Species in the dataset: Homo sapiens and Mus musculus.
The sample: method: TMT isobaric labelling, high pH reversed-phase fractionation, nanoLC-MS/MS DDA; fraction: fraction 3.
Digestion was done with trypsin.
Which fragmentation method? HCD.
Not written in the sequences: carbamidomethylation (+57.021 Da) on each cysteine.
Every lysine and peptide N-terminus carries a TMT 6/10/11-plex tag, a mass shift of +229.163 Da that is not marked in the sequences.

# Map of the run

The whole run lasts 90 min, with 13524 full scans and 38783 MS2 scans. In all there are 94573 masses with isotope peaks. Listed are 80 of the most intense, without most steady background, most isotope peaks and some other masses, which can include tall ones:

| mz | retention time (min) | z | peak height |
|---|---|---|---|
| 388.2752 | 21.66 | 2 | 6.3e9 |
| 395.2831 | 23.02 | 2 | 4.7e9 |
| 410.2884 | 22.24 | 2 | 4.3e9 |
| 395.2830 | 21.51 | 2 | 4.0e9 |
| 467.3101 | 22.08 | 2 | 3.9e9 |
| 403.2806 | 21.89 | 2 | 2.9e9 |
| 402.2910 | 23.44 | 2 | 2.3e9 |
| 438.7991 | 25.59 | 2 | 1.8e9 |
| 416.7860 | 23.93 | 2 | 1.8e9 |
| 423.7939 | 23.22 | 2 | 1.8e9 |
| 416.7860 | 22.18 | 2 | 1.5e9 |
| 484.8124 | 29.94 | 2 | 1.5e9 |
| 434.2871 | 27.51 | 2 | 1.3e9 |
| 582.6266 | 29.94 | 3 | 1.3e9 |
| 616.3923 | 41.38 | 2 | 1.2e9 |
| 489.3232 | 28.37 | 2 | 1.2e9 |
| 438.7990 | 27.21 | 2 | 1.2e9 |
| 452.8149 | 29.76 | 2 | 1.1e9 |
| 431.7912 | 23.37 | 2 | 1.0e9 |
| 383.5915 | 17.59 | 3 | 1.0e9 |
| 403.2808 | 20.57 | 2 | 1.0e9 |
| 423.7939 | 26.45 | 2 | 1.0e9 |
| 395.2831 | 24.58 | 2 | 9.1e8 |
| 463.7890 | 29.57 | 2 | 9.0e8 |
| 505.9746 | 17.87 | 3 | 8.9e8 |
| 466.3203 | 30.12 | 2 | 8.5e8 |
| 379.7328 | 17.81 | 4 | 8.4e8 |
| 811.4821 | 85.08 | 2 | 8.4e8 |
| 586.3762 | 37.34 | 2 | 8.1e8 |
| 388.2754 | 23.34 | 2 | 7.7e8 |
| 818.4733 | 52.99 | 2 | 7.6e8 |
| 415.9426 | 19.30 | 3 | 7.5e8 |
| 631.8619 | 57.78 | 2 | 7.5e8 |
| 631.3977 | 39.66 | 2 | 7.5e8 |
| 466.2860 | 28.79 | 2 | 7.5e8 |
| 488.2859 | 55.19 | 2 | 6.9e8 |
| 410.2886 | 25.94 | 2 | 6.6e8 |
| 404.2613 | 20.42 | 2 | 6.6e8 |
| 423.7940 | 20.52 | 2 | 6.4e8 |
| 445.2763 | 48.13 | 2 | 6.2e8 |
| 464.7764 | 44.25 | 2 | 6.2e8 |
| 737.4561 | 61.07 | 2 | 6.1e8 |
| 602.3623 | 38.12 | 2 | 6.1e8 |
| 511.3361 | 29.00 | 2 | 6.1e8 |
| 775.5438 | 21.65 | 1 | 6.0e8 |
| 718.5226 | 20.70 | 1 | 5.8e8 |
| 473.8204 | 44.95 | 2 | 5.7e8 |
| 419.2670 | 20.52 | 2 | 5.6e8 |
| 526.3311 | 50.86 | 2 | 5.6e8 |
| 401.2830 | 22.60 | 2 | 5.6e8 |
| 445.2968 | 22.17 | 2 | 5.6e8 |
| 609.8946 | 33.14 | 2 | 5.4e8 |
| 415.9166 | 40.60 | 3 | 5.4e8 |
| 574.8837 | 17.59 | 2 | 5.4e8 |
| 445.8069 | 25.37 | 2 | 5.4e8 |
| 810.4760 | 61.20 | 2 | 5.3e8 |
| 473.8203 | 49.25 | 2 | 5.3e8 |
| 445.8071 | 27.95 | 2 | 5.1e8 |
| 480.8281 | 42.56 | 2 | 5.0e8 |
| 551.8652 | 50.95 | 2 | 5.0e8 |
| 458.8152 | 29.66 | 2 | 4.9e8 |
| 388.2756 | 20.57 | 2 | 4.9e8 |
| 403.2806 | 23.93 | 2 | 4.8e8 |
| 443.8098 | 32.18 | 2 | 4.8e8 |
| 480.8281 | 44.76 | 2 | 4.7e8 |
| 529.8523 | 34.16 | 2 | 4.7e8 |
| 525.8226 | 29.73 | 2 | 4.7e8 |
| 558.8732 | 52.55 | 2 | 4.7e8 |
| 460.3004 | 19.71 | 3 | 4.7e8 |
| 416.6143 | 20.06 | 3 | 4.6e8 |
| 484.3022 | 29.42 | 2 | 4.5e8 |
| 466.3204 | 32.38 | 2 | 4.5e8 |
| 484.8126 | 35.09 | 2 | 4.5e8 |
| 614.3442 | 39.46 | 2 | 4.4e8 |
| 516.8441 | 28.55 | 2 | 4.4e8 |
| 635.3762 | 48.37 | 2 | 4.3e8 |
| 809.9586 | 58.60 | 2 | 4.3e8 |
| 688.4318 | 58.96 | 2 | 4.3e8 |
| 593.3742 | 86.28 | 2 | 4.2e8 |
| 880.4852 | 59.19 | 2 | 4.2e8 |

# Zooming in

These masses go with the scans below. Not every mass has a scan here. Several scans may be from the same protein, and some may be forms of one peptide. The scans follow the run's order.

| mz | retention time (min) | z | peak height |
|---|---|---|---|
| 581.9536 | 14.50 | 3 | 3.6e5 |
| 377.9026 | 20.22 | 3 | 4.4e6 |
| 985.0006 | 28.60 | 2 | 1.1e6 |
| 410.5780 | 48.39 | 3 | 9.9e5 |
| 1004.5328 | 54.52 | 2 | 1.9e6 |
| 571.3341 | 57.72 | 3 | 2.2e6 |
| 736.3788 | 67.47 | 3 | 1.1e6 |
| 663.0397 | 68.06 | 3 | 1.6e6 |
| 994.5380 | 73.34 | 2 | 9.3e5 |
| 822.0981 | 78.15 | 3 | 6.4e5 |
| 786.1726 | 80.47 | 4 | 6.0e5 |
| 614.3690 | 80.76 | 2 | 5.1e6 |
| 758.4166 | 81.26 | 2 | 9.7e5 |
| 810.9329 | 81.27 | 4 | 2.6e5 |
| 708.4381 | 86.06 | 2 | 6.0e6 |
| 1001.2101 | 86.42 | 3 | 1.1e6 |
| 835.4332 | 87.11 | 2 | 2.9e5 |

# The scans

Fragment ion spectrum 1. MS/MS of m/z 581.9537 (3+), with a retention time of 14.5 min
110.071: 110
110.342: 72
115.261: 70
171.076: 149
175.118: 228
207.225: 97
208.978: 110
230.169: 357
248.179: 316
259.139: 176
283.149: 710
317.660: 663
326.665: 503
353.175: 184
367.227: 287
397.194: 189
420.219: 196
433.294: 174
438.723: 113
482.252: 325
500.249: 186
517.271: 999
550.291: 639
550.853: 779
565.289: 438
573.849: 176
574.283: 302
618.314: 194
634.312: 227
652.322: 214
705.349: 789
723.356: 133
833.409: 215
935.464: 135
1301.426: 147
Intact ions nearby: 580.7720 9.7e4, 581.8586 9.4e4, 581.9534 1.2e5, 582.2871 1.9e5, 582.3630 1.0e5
Top candidate: HDT(-h2o)SASTQSTPASSR
Conf.: 0.45
Also possible: HDTS(-h2o)ASTQSTPASSR (confidence 0.40); HD(-h2o)TSASTQSTPASSR (confidence 0.05)
Too few site-determining ions to place the modification firmly.
Interpreted peaks (top candidate): imm H at 110.071, int T(-h2o)S at 171.076, y1 at 175.118, intact tag at 230.169, y5^2 at 259.139, b3^2 at 283.149, b4-18^2 at 317.660, b4^2 at 326.665, y7^2 at 353.175, b1 at 367.227, y4 at 420.219, b2 at 482.252, y5-17 at 500.249, y5 at 517.271, b3 at 565.289, y6 at 618.314, b4-18 at 634.312, b4 at 652.322, y7 at 705.349, b5 at 723.356, y8 at 833.409

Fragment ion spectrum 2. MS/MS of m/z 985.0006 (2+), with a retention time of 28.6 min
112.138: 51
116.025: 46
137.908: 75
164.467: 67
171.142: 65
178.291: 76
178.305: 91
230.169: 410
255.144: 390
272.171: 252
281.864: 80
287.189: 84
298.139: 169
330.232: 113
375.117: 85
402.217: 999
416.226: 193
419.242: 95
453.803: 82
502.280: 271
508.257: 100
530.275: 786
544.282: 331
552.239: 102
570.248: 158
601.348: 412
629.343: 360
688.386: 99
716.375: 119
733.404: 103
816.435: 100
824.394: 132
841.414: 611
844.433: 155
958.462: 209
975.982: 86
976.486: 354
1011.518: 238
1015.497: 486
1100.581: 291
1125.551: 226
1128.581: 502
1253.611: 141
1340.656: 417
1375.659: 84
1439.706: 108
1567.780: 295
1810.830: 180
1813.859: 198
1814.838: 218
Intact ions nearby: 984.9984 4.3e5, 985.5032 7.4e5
Top candidate: GDQVSQNGLPAEQGSPR
Conf.: 0.99
Interpreted peaks: intact tag at 230.169, y2-17 at 255.144, y2 at 272.171, b1 at 287.189, int PAE at 298.139, b2 at 402.217, y4 at 416.226, a3 at 502.280, b3 at 530.275, y5 at 544.282, int PAEQGS at 570.248, a4 at 601.348, b4 at 629.343, b5 at 716.375, a6 at 816.435, y8-17 at 824.394, y8 at 841.414, b6 at 844.433, parent-17^2 at 976.486, y10 at 1011.518, b8 at 1015.497, a9 at 1100.581, y11 at 1125.551, b9 at 1128.581, y12 at 1253.611, y13 at 1340.656, y14 at 1439.706, y15 at 1567.780

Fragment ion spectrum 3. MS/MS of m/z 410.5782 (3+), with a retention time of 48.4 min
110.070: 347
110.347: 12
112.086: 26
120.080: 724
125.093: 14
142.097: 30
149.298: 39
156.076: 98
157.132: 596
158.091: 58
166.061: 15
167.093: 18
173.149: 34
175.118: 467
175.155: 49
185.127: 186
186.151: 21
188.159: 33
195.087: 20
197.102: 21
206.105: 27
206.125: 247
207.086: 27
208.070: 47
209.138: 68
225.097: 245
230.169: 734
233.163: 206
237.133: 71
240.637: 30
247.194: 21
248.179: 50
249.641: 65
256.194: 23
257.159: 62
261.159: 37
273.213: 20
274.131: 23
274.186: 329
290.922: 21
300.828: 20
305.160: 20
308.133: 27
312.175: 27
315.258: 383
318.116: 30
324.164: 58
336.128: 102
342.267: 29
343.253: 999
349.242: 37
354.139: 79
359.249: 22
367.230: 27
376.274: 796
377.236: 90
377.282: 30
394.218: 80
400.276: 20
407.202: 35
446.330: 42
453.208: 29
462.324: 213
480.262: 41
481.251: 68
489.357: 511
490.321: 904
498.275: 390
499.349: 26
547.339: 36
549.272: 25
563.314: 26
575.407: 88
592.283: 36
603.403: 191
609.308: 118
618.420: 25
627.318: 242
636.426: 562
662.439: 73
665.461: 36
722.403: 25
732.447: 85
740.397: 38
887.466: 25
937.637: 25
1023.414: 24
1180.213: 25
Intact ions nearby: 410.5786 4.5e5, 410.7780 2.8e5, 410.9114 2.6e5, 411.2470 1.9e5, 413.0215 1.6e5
Top candidate: IFLESHVR
Conf.: 0.99
Interpreted peaks: imm H at 110.070, imm R-17 at 112.086, imm F at 120.080, y1-17 at 158.091, y1 at 175.118, int SH-28 at 197.102, y3^2 at 206.125, int SH-18 at 207.086, int HV-28 at 209.138, int SH at 225.097, intact tag at 230.169, int FL-28 at 233.163, int HV at 237.133, y4-18^2 at 240.637, y4^2 at 249.641, y2-17 at 257.159, int FL at 261.159, y2 at 274.186, y5-18^2 at 305.160, a1 at 315.258, int SHV at 324.164, int ESH-18 at 336.128, b1 at 343.253, int ESH at 354.139, y3-17 at 394.218, int ESHV at 453.208, a2 at 462.324, y4-18 at 480.262, y4-17 at 481.251, b2 at 490.321, y4 at 498.275, a3 at 575.407, b3 at 603.403, y5-18 at 609.308, y5 at 627.318, b4 at 732.447, y6 at 740.397, y7 at 887.466

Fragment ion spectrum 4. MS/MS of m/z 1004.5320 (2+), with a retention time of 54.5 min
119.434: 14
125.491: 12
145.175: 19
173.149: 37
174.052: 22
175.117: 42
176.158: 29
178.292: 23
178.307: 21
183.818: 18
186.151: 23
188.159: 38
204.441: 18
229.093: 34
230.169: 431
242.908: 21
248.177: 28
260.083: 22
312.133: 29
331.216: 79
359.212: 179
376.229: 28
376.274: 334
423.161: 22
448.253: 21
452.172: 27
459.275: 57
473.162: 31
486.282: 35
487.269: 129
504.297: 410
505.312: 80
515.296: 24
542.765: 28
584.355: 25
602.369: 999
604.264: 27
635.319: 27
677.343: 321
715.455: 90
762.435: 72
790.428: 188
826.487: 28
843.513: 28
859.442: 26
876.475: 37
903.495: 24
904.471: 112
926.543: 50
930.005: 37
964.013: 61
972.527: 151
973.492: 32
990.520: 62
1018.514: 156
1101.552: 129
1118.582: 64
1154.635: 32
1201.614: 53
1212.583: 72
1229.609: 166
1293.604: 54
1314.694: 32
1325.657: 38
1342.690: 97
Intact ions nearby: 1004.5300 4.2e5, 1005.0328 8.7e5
Top candidate: EQW(kyn)LNNM(ox)QIPEK
Conf.: 0.90
Interpreted peaks: int NN at 229.093, intact tag at 230.169, a1 at 331.216, b1 at 359.212, y1 at 376.274, a2 at 459.275, b2 at 487.269, y2 at 505.312, y3-18 at 584.355, y3 at 602.369, b3 at 677.343, y4 at 715.455, a4 at 762.435, b4 at 790.428, y5-17 at 826.487, y5 at 843.513, a5 at 876.475, b5 at 904.471, y6-64 at 926.543, y6-18 at 972.527, a6 at 990.520, b6 at 1018.514, b7-64 at 1101.552, y8-64 at 1154.635, y8-17 at 1201.614, b8-64 at 1229.609, b8 at 1293.604, y9-17 at 1314.694, b9-64 at 1342.690

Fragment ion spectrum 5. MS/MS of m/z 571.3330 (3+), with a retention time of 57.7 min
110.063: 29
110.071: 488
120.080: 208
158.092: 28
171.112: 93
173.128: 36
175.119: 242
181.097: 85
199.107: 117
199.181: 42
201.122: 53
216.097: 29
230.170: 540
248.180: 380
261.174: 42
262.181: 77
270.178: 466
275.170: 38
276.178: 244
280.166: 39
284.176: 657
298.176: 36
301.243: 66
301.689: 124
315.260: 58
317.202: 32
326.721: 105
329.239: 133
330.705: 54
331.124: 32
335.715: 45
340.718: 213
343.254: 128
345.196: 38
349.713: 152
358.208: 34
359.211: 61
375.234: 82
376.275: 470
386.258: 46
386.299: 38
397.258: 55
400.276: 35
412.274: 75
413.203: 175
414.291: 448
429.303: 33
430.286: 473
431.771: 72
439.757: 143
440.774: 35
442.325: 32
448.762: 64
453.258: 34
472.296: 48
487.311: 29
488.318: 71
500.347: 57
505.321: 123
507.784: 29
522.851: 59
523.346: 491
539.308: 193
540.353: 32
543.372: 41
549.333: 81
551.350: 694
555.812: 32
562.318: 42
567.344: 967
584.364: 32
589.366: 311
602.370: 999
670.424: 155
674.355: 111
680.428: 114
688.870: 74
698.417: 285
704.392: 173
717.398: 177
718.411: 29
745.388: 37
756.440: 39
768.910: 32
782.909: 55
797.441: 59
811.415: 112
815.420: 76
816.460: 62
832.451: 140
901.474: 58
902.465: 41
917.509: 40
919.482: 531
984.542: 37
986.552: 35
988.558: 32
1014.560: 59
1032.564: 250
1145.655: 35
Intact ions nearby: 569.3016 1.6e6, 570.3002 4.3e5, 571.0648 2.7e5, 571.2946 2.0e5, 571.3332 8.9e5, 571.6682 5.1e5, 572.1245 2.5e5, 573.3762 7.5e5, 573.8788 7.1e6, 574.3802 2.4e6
Top candidate: VTHLLSQDTLTVR
Conf.: 0.99
Interpreted peaks: imm H at 110.071, y1-17 at 158.092, y1 at 175.119, intact tag at 230.170, b3-18^2 at 275.170, b3^2 at 284.176, a1 at 301.243, b1 at 329.239, int SQD at 331.124, b4^2 at 340.718, y3-17 at 358.208, y3 at 375.234, b5^2 at 397.258, b2-18 at 412.274, b2 at 430.286, b6-18^2 at 431.771, b6^2 at 440.774, y4 at 488.318, y9-18^2 at 507.784, b3-18 at 549.333, b8^2 at 562.318, b3 at 567.344, y5 at 589.366, b4 at 680.428, y6 at 704.392, y7-17 at 815.420, y7 at 832.451, y8-18 at 901.474, y8 at 919.482, y9-18 at 1014.560, y9 at 1032.564, y10 at 1145.655

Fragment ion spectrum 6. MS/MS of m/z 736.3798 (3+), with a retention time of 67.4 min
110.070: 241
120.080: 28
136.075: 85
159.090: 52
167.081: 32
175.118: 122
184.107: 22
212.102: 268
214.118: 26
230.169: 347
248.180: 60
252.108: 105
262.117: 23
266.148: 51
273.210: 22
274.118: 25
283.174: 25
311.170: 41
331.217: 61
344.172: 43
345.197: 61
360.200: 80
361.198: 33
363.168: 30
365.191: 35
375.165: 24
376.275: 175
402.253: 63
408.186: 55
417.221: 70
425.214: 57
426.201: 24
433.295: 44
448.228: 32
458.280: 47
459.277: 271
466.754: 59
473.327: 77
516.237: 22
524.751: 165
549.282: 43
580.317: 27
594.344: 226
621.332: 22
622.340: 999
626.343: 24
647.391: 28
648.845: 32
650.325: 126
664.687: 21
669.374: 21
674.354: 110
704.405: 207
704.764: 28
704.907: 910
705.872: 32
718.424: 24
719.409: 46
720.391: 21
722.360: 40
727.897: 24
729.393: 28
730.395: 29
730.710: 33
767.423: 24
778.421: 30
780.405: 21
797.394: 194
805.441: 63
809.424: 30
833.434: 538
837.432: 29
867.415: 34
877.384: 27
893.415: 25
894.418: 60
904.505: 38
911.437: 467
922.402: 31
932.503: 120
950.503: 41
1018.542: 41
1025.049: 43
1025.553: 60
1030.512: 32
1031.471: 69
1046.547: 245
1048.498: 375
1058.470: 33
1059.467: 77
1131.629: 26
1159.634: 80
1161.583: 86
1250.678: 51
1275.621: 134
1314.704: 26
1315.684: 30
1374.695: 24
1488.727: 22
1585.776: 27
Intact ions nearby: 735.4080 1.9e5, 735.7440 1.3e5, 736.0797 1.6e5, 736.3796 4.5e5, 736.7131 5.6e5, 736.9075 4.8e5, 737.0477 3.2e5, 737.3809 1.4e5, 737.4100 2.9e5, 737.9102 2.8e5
Top candidate: TAGYPNVNIHNFTTSWR
Conf.: 0.99
Interpreted peaks: imm H at 110.070, imm F at 120.080, imm Y at 136.075, imm W at 159.090, y1 at 175.118, int PN-28 at 184.107, int PN at 212.102, int NV at 214.118, intact tag at 230.169, int HN at 252.108, int NF at 262.117, int SW at 274.118, int PNV at 311.170, b1 at 331.217, y2-17 at 344.172, y2 at 361.198, int NFT at 363.168, int NIH at 365.191, int YPN at 375.165, b2 at 402.253, int PNVN at 425.214, y3 at 448.228, b3 at 459.277, y8-17^2 at 516.237, y8^2 at 524.751, y4 at 549.282, a4 at 594.344, b4 at 622.340, b10^2 at 648.845, y5 at 650.325, b11^2 at 705.872, parent-17^3 at 730.710, y6 at 797.394, a6 at 805.441, b6 at 833.434, y7-18 at 893.415, y7-17 at 894.418, a7 at 904.505, y7 at 911.437, b7 at 932.503, y8-17 at 1031.471, b8 at 1046.547, y8 at 1048.498, a9 at 1131.629, b9 at 1159.634, y9 at 1161.583, y10 at 1275.621, y11 at 1374.695, y12 at 1488.727, y13 at 1585.776

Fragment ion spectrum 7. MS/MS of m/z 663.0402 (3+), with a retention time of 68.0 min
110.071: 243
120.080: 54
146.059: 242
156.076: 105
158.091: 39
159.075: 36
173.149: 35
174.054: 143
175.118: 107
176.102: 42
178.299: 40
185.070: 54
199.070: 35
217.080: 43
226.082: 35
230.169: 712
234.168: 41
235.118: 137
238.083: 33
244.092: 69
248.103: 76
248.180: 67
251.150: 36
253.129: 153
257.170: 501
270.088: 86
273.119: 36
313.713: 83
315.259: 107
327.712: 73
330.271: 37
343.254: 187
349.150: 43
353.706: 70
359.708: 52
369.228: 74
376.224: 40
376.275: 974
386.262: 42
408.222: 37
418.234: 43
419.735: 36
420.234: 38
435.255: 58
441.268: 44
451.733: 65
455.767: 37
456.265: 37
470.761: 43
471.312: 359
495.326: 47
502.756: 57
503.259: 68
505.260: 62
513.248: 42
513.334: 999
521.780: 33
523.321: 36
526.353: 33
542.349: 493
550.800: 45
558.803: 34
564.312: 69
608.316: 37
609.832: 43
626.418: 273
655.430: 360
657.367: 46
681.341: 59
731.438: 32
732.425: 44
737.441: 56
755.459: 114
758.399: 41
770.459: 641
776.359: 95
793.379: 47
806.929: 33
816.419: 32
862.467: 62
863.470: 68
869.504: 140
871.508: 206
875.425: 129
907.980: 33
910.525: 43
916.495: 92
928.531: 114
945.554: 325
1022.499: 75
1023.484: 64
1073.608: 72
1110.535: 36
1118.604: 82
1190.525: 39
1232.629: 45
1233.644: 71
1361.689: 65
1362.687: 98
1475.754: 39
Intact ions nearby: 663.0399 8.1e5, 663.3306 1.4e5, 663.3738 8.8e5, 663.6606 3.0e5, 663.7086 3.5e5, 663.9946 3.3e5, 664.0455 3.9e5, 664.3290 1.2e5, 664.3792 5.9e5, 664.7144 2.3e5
Top candidate: LQALDTGW(kyn)NELHK
Conf.: 0.90
Interpreted peaks: imm H at 110.071, int TG at 159.075, int DT-18 at 199.070, int DT at 217.080, int NE-18 at 226.082, intact tag at 230.169, int NE at 244.092, int GW(kyn) at 248.103, int LH at 251.150, y2^2 at 257.170, y3^2 at 313.713, a1 at 315.259, b1 at 343.254, int TGW(kyn) at 349.150, y4-18^2 at 369.228, y1 at 376.275, y5^2 at 435.255, b2 at 471.312, y2-18 at 495.326, y2 at 513.334, y6-17^2 at 521.780, b3 at 542.349, y7^2 at 558.803, y3 at 626.418, b4 at 655.430, parent-17^3 at 657.367, y4 at 755.459, b5 at 770.459, y5 at 869.504, b6 at 871.508, b7-18 at 910.525, b7 at 928.531, b8 at 1118.604, b10 at 1361.689, b10 13C at 1362.687

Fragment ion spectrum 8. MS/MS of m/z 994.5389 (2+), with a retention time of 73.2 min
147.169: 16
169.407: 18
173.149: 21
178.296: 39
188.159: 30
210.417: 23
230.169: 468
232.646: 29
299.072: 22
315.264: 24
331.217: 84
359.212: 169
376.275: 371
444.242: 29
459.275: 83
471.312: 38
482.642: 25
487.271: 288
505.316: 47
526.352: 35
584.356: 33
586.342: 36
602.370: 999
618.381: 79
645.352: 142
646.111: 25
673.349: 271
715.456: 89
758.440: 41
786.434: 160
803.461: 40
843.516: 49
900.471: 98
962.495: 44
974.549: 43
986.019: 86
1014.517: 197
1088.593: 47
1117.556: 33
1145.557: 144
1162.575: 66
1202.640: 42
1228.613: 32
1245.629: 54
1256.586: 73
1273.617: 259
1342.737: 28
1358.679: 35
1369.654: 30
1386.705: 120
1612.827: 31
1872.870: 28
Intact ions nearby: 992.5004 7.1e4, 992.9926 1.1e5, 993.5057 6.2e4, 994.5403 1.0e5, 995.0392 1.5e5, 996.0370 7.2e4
Relative to scan 4, this peptide measures about 19.99 Da lighter. The peaks in common include scan 4's b1, b2, y1, y2, y3, y4 and y5. Moved by the same mass: scan 4's b8 to 1273.617.
Top candidate: EQWLNNMQIPEK
Conf.: 0.99
Interpreted peaks: intact tag at 230.169, a1 at 331.217, b1 at 359.212, y1 at 376.275, a2 at 459.275, b2 at 487.271, y2 at 505.316, y3-18 at 584.356, y3 at 602.370, a3 at 645.352, b3 at 673.349, y4 at 715.456, a4 at 758.440, b4 at 786.434, y5 at 843.516, b5 at 900.471, y6 at 974.549, parent-17^2 at 986.019, b6 at 1014.517, y7 at 1088.593, a7 at 1117.556, b7 at 1145.557, y8 at 1202.640, a8 at 1245.629, b8-17 at 1256.586, b8 at 1273.617, b9 at 1386.705

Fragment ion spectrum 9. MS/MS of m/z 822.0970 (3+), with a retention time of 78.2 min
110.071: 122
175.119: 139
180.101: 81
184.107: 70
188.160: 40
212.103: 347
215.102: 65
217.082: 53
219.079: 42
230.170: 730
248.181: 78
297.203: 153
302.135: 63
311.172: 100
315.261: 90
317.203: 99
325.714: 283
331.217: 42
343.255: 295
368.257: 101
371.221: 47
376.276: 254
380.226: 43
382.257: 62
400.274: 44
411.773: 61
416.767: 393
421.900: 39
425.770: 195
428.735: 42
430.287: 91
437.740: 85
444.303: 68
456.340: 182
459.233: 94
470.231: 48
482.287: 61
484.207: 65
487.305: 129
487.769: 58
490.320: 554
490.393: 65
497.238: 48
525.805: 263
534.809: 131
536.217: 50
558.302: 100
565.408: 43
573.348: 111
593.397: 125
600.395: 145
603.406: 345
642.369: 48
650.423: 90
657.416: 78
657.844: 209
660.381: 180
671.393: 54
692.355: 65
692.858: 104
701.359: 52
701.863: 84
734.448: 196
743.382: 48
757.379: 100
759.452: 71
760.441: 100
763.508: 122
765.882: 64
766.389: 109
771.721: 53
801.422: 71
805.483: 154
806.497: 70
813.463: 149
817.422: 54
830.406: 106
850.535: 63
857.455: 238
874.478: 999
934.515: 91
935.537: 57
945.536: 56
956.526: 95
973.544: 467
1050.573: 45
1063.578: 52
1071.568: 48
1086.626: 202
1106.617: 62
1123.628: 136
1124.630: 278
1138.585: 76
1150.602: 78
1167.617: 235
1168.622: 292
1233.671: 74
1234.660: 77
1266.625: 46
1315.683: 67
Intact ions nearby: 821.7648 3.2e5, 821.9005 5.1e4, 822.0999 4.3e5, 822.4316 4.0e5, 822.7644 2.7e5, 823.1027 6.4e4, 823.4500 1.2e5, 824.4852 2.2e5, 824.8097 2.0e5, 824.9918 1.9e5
Top candidate: LIHGLSMSMDSEEAMINK
Conf.: 0.99
Interpreted peaks: imm H at 110.071, intact tag at 230.170, b3^2 at 297.203, a1 at 315.261, b4^2 at 325.714, b1 at 343.255, y1 at 376.276, b5^2 at 382.257, b6-18^2 at 416.767, b6^2 at 425.770, b2 at 456.340, b7-18^2 at 482.287, y2 at 490.320, b8-18^2 at 525.805, b8^2 at 534.809, a3 at 565.408, b3 at 593.397, y3 at 603.406, b4 at 650.423, b10^2 at 657.844, b11-18^2 at 692.355, b11-18^2 13C at 692.858, b11^2 at 701.359, b11^2 13C at 701.863, y4 at 734.448, b5 at 763.508, b12^2 at 765.882, b12^2 13C at 766.389, y5 at 805.483, b13^2 at 830.406, b6 at 850.535, y7 at 1063.578, y8 at 1150.602

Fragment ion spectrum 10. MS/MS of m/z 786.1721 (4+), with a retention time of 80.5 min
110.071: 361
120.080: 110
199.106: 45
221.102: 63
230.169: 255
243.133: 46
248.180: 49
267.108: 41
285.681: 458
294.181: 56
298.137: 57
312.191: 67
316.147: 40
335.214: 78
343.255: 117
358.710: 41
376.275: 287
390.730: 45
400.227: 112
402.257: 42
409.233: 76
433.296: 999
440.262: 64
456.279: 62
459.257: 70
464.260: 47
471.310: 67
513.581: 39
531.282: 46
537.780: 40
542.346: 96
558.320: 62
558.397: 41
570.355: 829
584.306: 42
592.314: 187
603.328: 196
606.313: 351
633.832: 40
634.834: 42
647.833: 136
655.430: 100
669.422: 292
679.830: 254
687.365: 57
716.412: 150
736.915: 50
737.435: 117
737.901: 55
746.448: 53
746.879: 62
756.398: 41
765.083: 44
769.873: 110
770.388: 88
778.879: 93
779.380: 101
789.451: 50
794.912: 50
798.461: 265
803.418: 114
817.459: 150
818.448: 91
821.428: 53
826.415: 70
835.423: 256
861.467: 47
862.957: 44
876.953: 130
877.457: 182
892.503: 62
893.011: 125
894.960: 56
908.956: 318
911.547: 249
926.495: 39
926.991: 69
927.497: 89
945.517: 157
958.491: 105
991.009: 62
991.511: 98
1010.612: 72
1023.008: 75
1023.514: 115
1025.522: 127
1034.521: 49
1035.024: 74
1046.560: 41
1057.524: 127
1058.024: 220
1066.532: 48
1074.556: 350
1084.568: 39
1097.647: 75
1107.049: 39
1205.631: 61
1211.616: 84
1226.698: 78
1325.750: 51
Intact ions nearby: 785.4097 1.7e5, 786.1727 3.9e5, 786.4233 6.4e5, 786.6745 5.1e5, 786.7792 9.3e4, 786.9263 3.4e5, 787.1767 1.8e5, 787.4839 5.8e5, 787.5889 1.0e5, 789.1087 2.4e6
Top candidate: ATSNLTQEHM(ox)PTLFVESVLEVHGK
Conf.: 0.99
Interpreted peaks: imm H at 110.071, imm F at 120.080, int PT at 199.106, intact tag at 230.169, int LE at 243.133, int EH at 267.108, y3^2 at 285.681, int PTL-18 at 294.181, int VES-18 at 298.137, int PTL at 312.191, int VES at 316.147, y4^2 at 335.214, y1 at 376.275, y5-18^2 at 390.730, b2 at 402.257, y2 at 433.296, y6^2 at 456.279, int PTLF at 459.257, y3 at 570.355, b4 at 603.328, b9^2 at 606.313, y4 at 669.422, b10^2 at 679.830, int PTLFVE at 687.365, b5 at 716.412, y11^2 at 736.915, b12-18^2 at 769.873, b12^2 at 778.879, b12^2 13C at 779.380, y5 at 798.461, b6 at 817.459, b13-18^2 at 826.415, b13^2 at 835.423, y14^2 at 892.503, y14^2 13C at 893.011, b14^2 at 908.956, y6 at 911.547, b7 at 945.517, b15^2 at 958.491, y7 at 1010.612, b16^2 at 1023.008, b16^2 13C at 1023.514, a8 at 1046.560, b8-17 at 1057.524, b17^2 at 1066.532, b8 at 1074.556, y8 at 1097.647, b18-18^2 at 1107.049, b9 at 1211.616, y9 at 1226.698, y10 at 1325.750

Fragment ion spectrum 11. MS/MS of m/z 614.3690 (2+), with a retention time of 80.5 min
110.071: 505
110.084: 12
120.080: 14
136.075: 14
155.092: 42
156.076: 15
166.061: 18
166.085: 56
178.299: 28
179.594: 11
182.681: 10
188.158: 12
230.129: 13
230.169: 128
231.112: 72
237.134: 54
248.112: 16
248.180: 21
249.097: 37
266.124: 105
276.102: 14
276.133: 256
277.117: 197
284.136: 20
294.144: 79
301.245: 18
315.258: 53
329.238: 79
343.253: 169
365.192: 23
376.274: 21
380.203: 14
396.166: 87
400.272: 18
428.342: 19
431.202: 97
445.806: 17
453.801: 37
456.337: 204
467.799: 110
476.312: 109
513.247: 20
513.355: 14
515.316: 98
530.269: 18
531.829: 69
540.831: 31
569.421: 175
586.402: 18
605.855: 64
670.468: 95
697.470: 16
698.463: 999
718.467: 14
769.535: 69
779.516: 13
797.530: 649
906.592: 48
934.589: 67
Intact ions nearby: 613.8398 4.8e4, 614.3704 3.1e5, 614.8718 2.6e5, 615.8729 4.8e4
Top candidate: LILEVHQF
Conf.: 0.99
Interpreted peaks: imm H at 110.071, imm F at 120.080, y1 at 166.085, intact tag at 230.169, int VH at 237.134, int HQ at 266.124, y2-18 at 276.133, y2-17 at 277.117, y2 at 294.144, a1 at 315.258, b1 at 343.253, int VHQ at 365.192, a2 at 428.342, y3 at 431.202, b2 at 456.337, b6^2 at 467.799, y4-17 at 513.247, y4 at 530.269, b7^2 at 531.829, b3 at 569.421, parent-17^2 at 605.855, a4 at 670.468, b4 at 698.463, a5 at 769.535, b5-18 at 779.516, b5 at 797.530, a6 at 906.592, b6 at 934.589

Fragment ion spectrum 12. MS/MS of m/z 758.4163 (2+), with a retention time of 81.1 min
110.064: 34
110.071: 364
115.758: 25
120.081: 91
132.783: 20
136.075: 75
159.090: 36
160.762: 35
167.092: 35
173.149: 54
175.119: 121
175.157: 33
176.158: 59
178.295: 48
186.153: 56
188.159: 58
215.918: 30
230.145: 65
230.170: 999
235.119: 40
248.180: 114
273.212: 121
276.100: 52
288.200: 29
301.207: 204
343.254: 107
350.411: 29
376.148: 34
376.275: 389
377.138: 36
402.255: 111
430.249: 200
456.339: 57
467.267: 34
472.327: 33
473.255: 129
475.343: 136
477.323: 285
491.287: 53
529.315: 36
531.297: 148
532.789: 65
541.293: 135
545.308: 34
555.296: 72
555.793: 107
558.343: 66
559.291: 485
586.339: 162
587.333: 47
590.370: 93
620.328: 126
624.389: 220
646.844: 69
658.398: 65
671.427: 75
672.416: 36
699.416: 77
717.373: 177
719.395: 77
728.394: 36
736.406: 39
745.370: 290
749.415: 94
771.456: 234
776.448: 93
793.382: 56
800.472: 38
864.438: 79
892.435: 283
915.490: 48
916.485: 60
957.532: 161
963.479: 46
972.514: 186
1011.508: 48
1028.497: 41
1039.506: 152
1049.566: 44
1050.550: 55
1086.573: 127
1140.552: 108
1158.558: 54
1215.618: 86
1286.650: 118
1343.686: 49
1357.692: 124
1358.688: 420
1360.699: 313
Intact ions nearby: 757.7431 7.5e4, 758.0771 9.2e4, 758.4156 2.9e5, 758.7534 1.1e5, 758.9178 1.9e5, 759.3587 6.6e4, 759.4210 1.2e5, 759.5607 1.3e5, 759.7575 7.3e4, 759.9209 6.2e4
Top candidate: AEEWFFTK
Conf.: 0.99
Interpreted peaks: imm F at 120.081, imm W at 159.090, intact tag at 230.170, a1 at 273.212, b1 at 301.207, y1 at 376.275, a2 at 402.255, b2 at 430.249, y2 at 477.323, a3 at 531.297, b3 at 559.291, y3 at 624.389, a4 at 717.373, b4 at 745.370, parent-18^2 at 749.415, y4 at 771.456, a5 at 864.438, b5 at 892.435, y5 at 957.532, a6 at 1011.508, b6 at 1039.506, y6 at 1086.573, b7 at 1140.552, y7 at 1215.618

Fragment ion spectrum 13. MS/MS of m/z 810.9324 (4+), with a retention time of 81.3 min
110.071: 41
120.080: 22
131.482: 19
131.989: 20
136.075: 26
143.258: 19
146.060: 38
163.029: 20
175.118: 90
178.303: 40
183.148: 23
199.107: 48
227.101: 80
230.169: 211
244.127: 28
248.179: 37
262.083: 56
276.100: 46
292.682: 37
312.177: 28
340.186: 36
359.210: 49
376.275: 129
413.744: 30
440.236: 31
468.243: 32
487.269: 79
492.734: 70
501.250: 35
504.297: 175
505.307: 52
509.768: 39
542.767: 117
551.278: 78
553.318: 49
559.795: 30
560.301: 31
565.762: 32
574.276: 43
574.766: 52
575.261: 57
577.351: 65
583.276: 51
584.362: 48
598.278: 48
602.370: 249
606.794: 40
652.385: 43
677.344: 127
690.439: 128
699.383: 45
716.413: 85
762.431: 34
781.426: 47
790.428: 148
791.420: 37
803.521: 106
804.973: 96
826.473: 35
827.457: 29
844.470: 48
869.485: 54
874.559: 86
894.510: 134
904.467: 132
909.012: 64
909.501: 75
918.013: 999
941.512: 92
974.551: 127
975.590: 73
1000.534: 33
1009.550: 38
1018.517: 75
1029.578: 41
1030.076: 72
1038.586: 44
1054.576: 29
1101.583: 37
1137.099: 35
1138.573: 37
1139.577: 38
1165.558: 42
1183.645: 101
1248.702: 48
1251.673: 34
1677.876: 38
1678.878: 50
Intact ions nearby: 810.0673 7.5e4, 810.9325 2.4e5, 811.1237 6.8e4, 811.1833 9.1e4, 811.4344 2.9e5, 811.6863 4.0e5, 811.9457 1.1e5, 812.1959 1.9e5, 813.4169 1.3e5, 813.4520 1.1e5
Relative to scan 4, this peptide measures about 1232.65 Da heavier. The peaks in common include scan 4's b1, b2, b3, b4, b5 and b6.
Top candidate: EQW(kyn)LNNM(ox)QIPEKLEDLEVIQHR
Conf.: 0.90
Interpreted peaks: imm H at 110.071, y1 at 175.118, int PE-28 at 199.107, int PE at 227.101, intact tag at 230.169, int NM(ox) at 262.083, int M(ox)Q at 276.100, y2 at 312.177, int IPE at 340.186, b1 at 359.210, y3 at 440.236, int QIPE at 468.243, b2 at 487.269, y4 at 553.318, int PEK at 584.362, y5 at 652.385, b3 at 677.344, a4 at 762.431, y6 at 781.426, b4 at 790.428, y11^2 at 804.973, y12^2 at 869.485, y7 at 894.510, b5 at 904.467, y13-18^2 at 909.012, y13-17^2 at 909.501, y13^2 at 918.013, int PEKLED at 941.512, y14^2 at 974.551, y8 at 1009.550, b6 at 1018.517, y15-18^2 at 1029.578, y15-17^2 at 1030.076, y15^2 at 1038.586, y9 at 1138.573, y9 13C at 1139.577, b7 at 1165.558, y10 at 1251.673

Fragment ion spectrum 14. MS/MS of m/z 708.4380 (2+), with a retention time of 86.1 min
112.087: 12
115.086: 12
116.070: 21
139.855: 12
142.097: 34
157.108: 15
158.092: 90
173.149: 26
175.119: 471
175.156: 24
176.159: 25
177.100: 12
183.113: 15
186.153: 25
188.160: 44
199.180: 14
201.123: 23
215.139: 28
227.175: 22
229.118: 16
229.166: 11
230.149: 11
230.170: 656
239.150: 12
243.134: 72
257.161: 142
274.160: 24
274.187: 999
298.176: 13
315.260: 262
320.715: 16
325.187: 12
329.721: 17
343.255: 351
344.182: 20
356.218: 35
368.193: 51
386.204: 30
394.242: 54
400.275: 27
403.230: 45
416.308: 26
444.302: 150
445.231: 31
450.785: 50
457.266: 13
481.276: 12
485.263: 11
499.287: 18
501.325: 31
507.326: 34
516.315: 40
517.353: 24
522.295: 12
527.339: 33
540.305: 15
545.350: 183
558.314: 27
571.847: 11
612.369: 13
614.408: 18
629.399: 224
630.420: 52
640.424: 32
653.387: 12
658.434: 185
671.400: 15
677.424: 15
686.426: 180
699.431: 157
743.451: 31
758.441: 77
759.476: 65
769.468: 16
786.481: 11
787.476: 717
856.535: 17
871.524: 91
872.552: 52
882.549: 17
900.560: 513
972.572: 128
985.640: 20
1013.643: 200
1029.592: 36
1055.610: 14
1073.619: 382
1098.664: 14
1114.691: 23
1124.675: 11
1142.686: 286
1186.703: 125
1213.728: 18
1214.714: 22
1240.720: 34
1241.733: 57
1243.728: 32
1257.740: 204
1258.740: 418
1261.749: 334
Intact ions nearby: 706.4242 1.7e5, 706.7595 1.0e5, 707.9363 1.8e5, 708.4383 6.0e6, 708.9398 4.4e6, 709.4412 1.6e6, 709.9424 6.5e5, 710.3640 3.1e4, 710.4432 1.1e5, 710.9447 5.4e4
Top candidate: LTTLELLEVR
Conf.: 0.99
Interpreted peaks: imm R-17 at 112.087, y1-18 at 157.108, y1-17 at 158.092, y1 at 175.119, int LL-28 at 199.180, int EV-28 at 201.123, int TL at 215.139, int LL at 227.175, int EV at 229.118, intact tag at 230.170, int LE at 243.134, y2-17 at 257.161, y2 at 274.187, a1 at 315.260, b1 at 343.255, int TLE at 344.182, int LEL at 356.218, y3-17 at 386.204, y3 at 403.230, a2 at 416.308, b2 at 444.302, int TTLE at 445.231, int TLEL at 457.266, int ELLE at 485.263, y4-17 at 499.287, y4 at 516.315, a3 at 517.353, b3-18 at 527.339, b3 at 545.350, y5-17 at 612.369, y5 at 629.399, b4-18 at 640.424, b4 at 658.434, parent-18^2 at 699.431, y6 at 758.441, b5-18 at 769.468, b5 at 787.476, y7 at 871.524, b6-18 at 882.549, b6 at 900.560, y8 at 972.572, b7 at 1013.643, y9-18 at 1055.610, y9 at 1073.619, a8 at 1114.691, b8-18 at 1124.675, b8 at 1142.686

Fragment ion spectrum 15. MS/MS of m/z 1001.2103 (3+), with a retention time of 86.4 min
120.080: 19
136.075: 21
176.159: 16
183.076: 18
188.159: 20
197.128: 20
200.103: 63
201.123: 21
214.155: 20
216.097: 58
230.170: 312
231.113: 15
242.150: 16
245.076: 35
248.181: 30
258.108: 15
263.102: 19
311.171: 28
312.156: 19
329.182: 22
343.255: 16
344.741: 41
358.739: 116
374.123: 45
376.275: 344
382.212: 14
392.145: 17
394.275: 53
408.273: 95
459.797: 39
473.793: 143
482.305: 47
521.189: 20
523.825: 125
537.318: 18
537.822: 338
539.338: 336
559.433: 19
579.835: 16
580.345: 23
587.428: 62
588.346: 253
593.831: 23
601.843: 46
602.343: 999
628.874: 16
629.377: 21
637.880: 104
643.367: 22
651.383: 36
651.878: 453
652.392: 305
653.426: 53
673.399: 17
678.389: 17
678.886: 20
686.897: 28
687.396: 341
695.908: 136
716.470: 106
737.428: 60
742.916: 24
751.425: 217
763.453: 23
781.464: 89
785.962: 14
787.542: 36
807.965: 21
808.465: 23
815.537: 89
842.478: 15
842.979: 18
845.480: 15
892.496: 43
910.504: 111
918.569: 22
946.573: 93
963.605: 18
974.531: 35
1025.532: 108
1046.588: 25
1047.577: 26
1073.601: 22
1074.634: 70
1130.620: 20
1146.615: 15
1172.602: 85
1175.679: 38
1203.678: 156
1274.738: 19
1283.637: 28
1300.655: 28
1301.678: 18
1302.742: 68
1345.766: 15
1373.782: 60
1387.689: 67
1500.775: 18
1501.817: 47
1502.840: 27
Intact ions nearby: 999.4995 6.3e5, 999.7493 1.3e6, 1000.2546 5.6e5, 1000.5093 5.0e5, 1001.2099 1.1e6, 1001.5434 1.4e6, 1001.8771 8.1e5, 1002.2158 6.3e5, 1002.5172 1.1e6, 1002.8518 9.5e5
Top candidate: KEVMQEVAQLSQFDEELYK
Conf.: 0.99
Interpreted peaks: imm F at 120.080, imm Y at 136.075, int AQ at 200.103, int LS at 201.123, int QL-28 at 214.155, int SQ at 216.097, intact tag at 230.170, int QL at 242.150, int DE at 245.076, int QE at 258.108, int FD at 263.102, int QLS-18 at 311.171, int QLS at 329.182, b2^2 at 358.739, y1 at 376.275, int FDE at 392.145, b3^2 at 408.273, b4^2 at 473.793, int FDEE at 521.189, b5^2 at 537.822, y2 at 539.338, a1 at 559.433, b1 at 587.428, b6-17^2 at 593.831, b6^2 at 602.343, b7-17^2 at 643.367, b7^2 at 651.878, b8-18^2 at 678.389, b8-17^2 at 678.886, b8^2 at 687.396, b2 at 716.470, b9-17^2 at 742.916, b9^2 at 751.425, y4-18 at 763.453, y4 at 781.464, a3 at 787.542, b10^2 at 807.965, b10^2 13C at 808.465, b3 at 815.537, b11-18^2 at 842.478, b11-18^2 13C at 842.979, y5-18 at 892.496, y5 at 910.504, b4 at 946.573, y6 at 1025.532, b5 at 1074.634, y7 at 1172.602, a6 at 1175.679, b6 at 1203.678, y8-17 at 1283.637, y8 at 1300.655, b7 at 1302.742, b8 at 1373.782, y9 at 1387.689, y10 at 1500.775

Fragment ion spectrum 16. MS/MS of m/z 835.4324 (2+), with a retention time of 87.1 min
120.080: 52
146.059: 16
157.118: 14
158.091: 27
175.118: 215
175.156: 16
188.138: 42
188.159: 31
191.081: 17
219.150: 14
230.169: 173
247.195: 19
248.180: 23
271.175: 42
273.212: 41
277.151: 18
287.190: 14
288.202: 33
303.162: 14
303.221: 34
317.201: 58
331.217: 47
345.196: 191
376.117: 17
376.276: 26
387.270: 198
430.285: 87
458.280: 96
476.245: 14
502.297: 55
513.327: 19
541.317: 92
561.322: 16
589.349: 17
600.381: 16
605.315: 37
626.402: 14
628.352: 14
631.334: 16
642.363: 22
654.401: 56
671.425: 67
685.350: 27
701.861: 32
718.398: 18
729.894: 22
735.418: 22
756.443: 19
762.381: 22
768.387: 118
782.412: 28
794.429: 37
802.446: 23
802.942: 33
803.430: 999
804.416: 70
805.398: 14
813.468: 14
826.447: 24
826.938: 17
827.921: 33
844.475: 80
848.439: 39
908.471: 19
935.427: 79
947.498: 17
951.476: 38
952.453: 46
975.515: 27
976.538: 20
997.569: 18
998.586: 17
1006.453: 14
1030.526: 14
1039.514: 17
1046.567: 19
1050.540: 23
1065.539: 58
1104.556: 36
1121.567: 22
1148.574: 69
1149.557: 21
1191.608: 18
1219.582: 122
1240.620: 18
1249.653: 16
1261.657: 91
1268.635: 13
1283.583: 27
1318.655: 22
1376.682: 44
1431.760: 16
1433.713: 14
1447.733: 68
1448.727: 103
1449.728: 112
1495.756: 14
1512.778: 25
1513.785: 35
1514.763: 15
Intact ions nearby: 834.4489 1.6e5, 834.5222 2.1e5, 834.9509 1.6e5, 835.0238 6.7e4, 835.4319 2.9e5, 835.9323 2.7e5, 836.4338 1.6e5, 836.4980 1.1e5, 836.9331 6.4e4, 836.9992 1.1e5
Top candidate: DLM(ox)LW(kyn)MEDVIR
Conf.: 0.90
Interpreted peaks: y1-17 at 158.091, y1 at 175.118, intact tag at 230.169, y2-17 at 271.175, y2 at 288.202, a1 at 317.201, b1 at 345.196, int MED at 376.117, y3 at 387.270, a2 at 430.285, b2 at 458.280, y4 at 502.297, b3-64 at 541.317, b3 at 605.315, y5 at 631.334, b4-64 at 654.401, b4 at 718.398, y6 at 762.381, parent-64^2 at 803.430, b5-64 at 844.475, b5 at 908.471, y7-17 at 935.427, y7 at 952.453, b6-64 at 975.515, b6 at 1039.514, y8 at 1065.539, b7-64 at 1104.556, y9-64 at 1148.574, b8-64 at 1219.582, y10-64 at 1261.657, b8 at 1283.583, b9-64 at 1318.655

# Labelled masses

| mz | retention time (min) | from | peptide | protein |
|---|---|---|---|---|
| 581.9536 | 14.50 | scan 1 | HDT(-h2o)SASTQSTPASSR (site uncertain) | Sptbn1 |
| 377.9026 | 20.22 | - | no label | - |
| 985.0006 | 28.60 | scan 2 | GDQVSQNGLPAEQGSPR | Sptbn1 |
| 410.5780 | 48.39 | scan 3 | IFLESHVR | Cul2 |
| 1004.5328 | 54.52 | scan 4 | EQW(kyn)LNNM(ox)QIPEK | Sptbn1 |
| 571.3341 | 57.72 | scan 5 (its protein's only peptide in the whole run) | VTHLLSQDTLTVR | Klhl7 (rests on one peptide) |
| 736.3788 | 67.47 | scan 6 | TAGYPNVNIHNFTTSWR | Sptbn1 |
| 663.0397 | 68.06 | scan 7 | LQALDTGW(kyn)NELHK | Sptbn1 |
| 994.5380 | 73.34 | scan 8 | EQWLNNMQIPEK | Sptbn1 |
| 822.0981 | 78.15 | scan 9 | LIHGLSMSMDSEEAMINK | Cul2 |
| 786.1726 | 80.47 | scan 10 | ATSNLTQEHM(ox)PTLFVESVLEVHGK | Cul2 |
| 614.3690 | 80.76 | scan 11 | LILEVHQF | Sptbn1 |
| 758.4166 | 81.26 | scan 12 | AEEWFFTK | KRT14 of Homo sapiens (or a close relative), a contaminant |
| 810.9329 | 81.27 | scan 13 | EQW(kyn)LNNM(ox)QIPEKLEDLEVIQHR | Sptbn1 |
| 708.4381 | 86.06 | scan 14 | LTTLELLEVR | Sptbn1 |
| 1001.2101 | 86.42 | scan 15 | KEVMQEVAQLSQFDEELYK | Sars1 |
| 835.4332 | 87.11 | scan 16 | DLM(ox)LW(kyn)MEDVIR | Sptbn1 |

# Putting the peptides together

- Scans 1, 2, 4, 6, 7, 8, 11, 13, 14 and 16: 9 peptides of Spectrin beta chain, non-erythrocytic 1 (Sptbn1, Q62261). These scans cover residues 187-203, 869-890, 1144-1156, 1922-1932, 2015-2022, 2079-2088, 2123-2139 and 2310-2324 of its 2363 residues.
- Scans 3, 9 and 10: 3 peptides of Cullin-2 (Cul2, Q9D4H8). These scans cover residues 63-70, 326-349 and 443-460 of its 745 residues.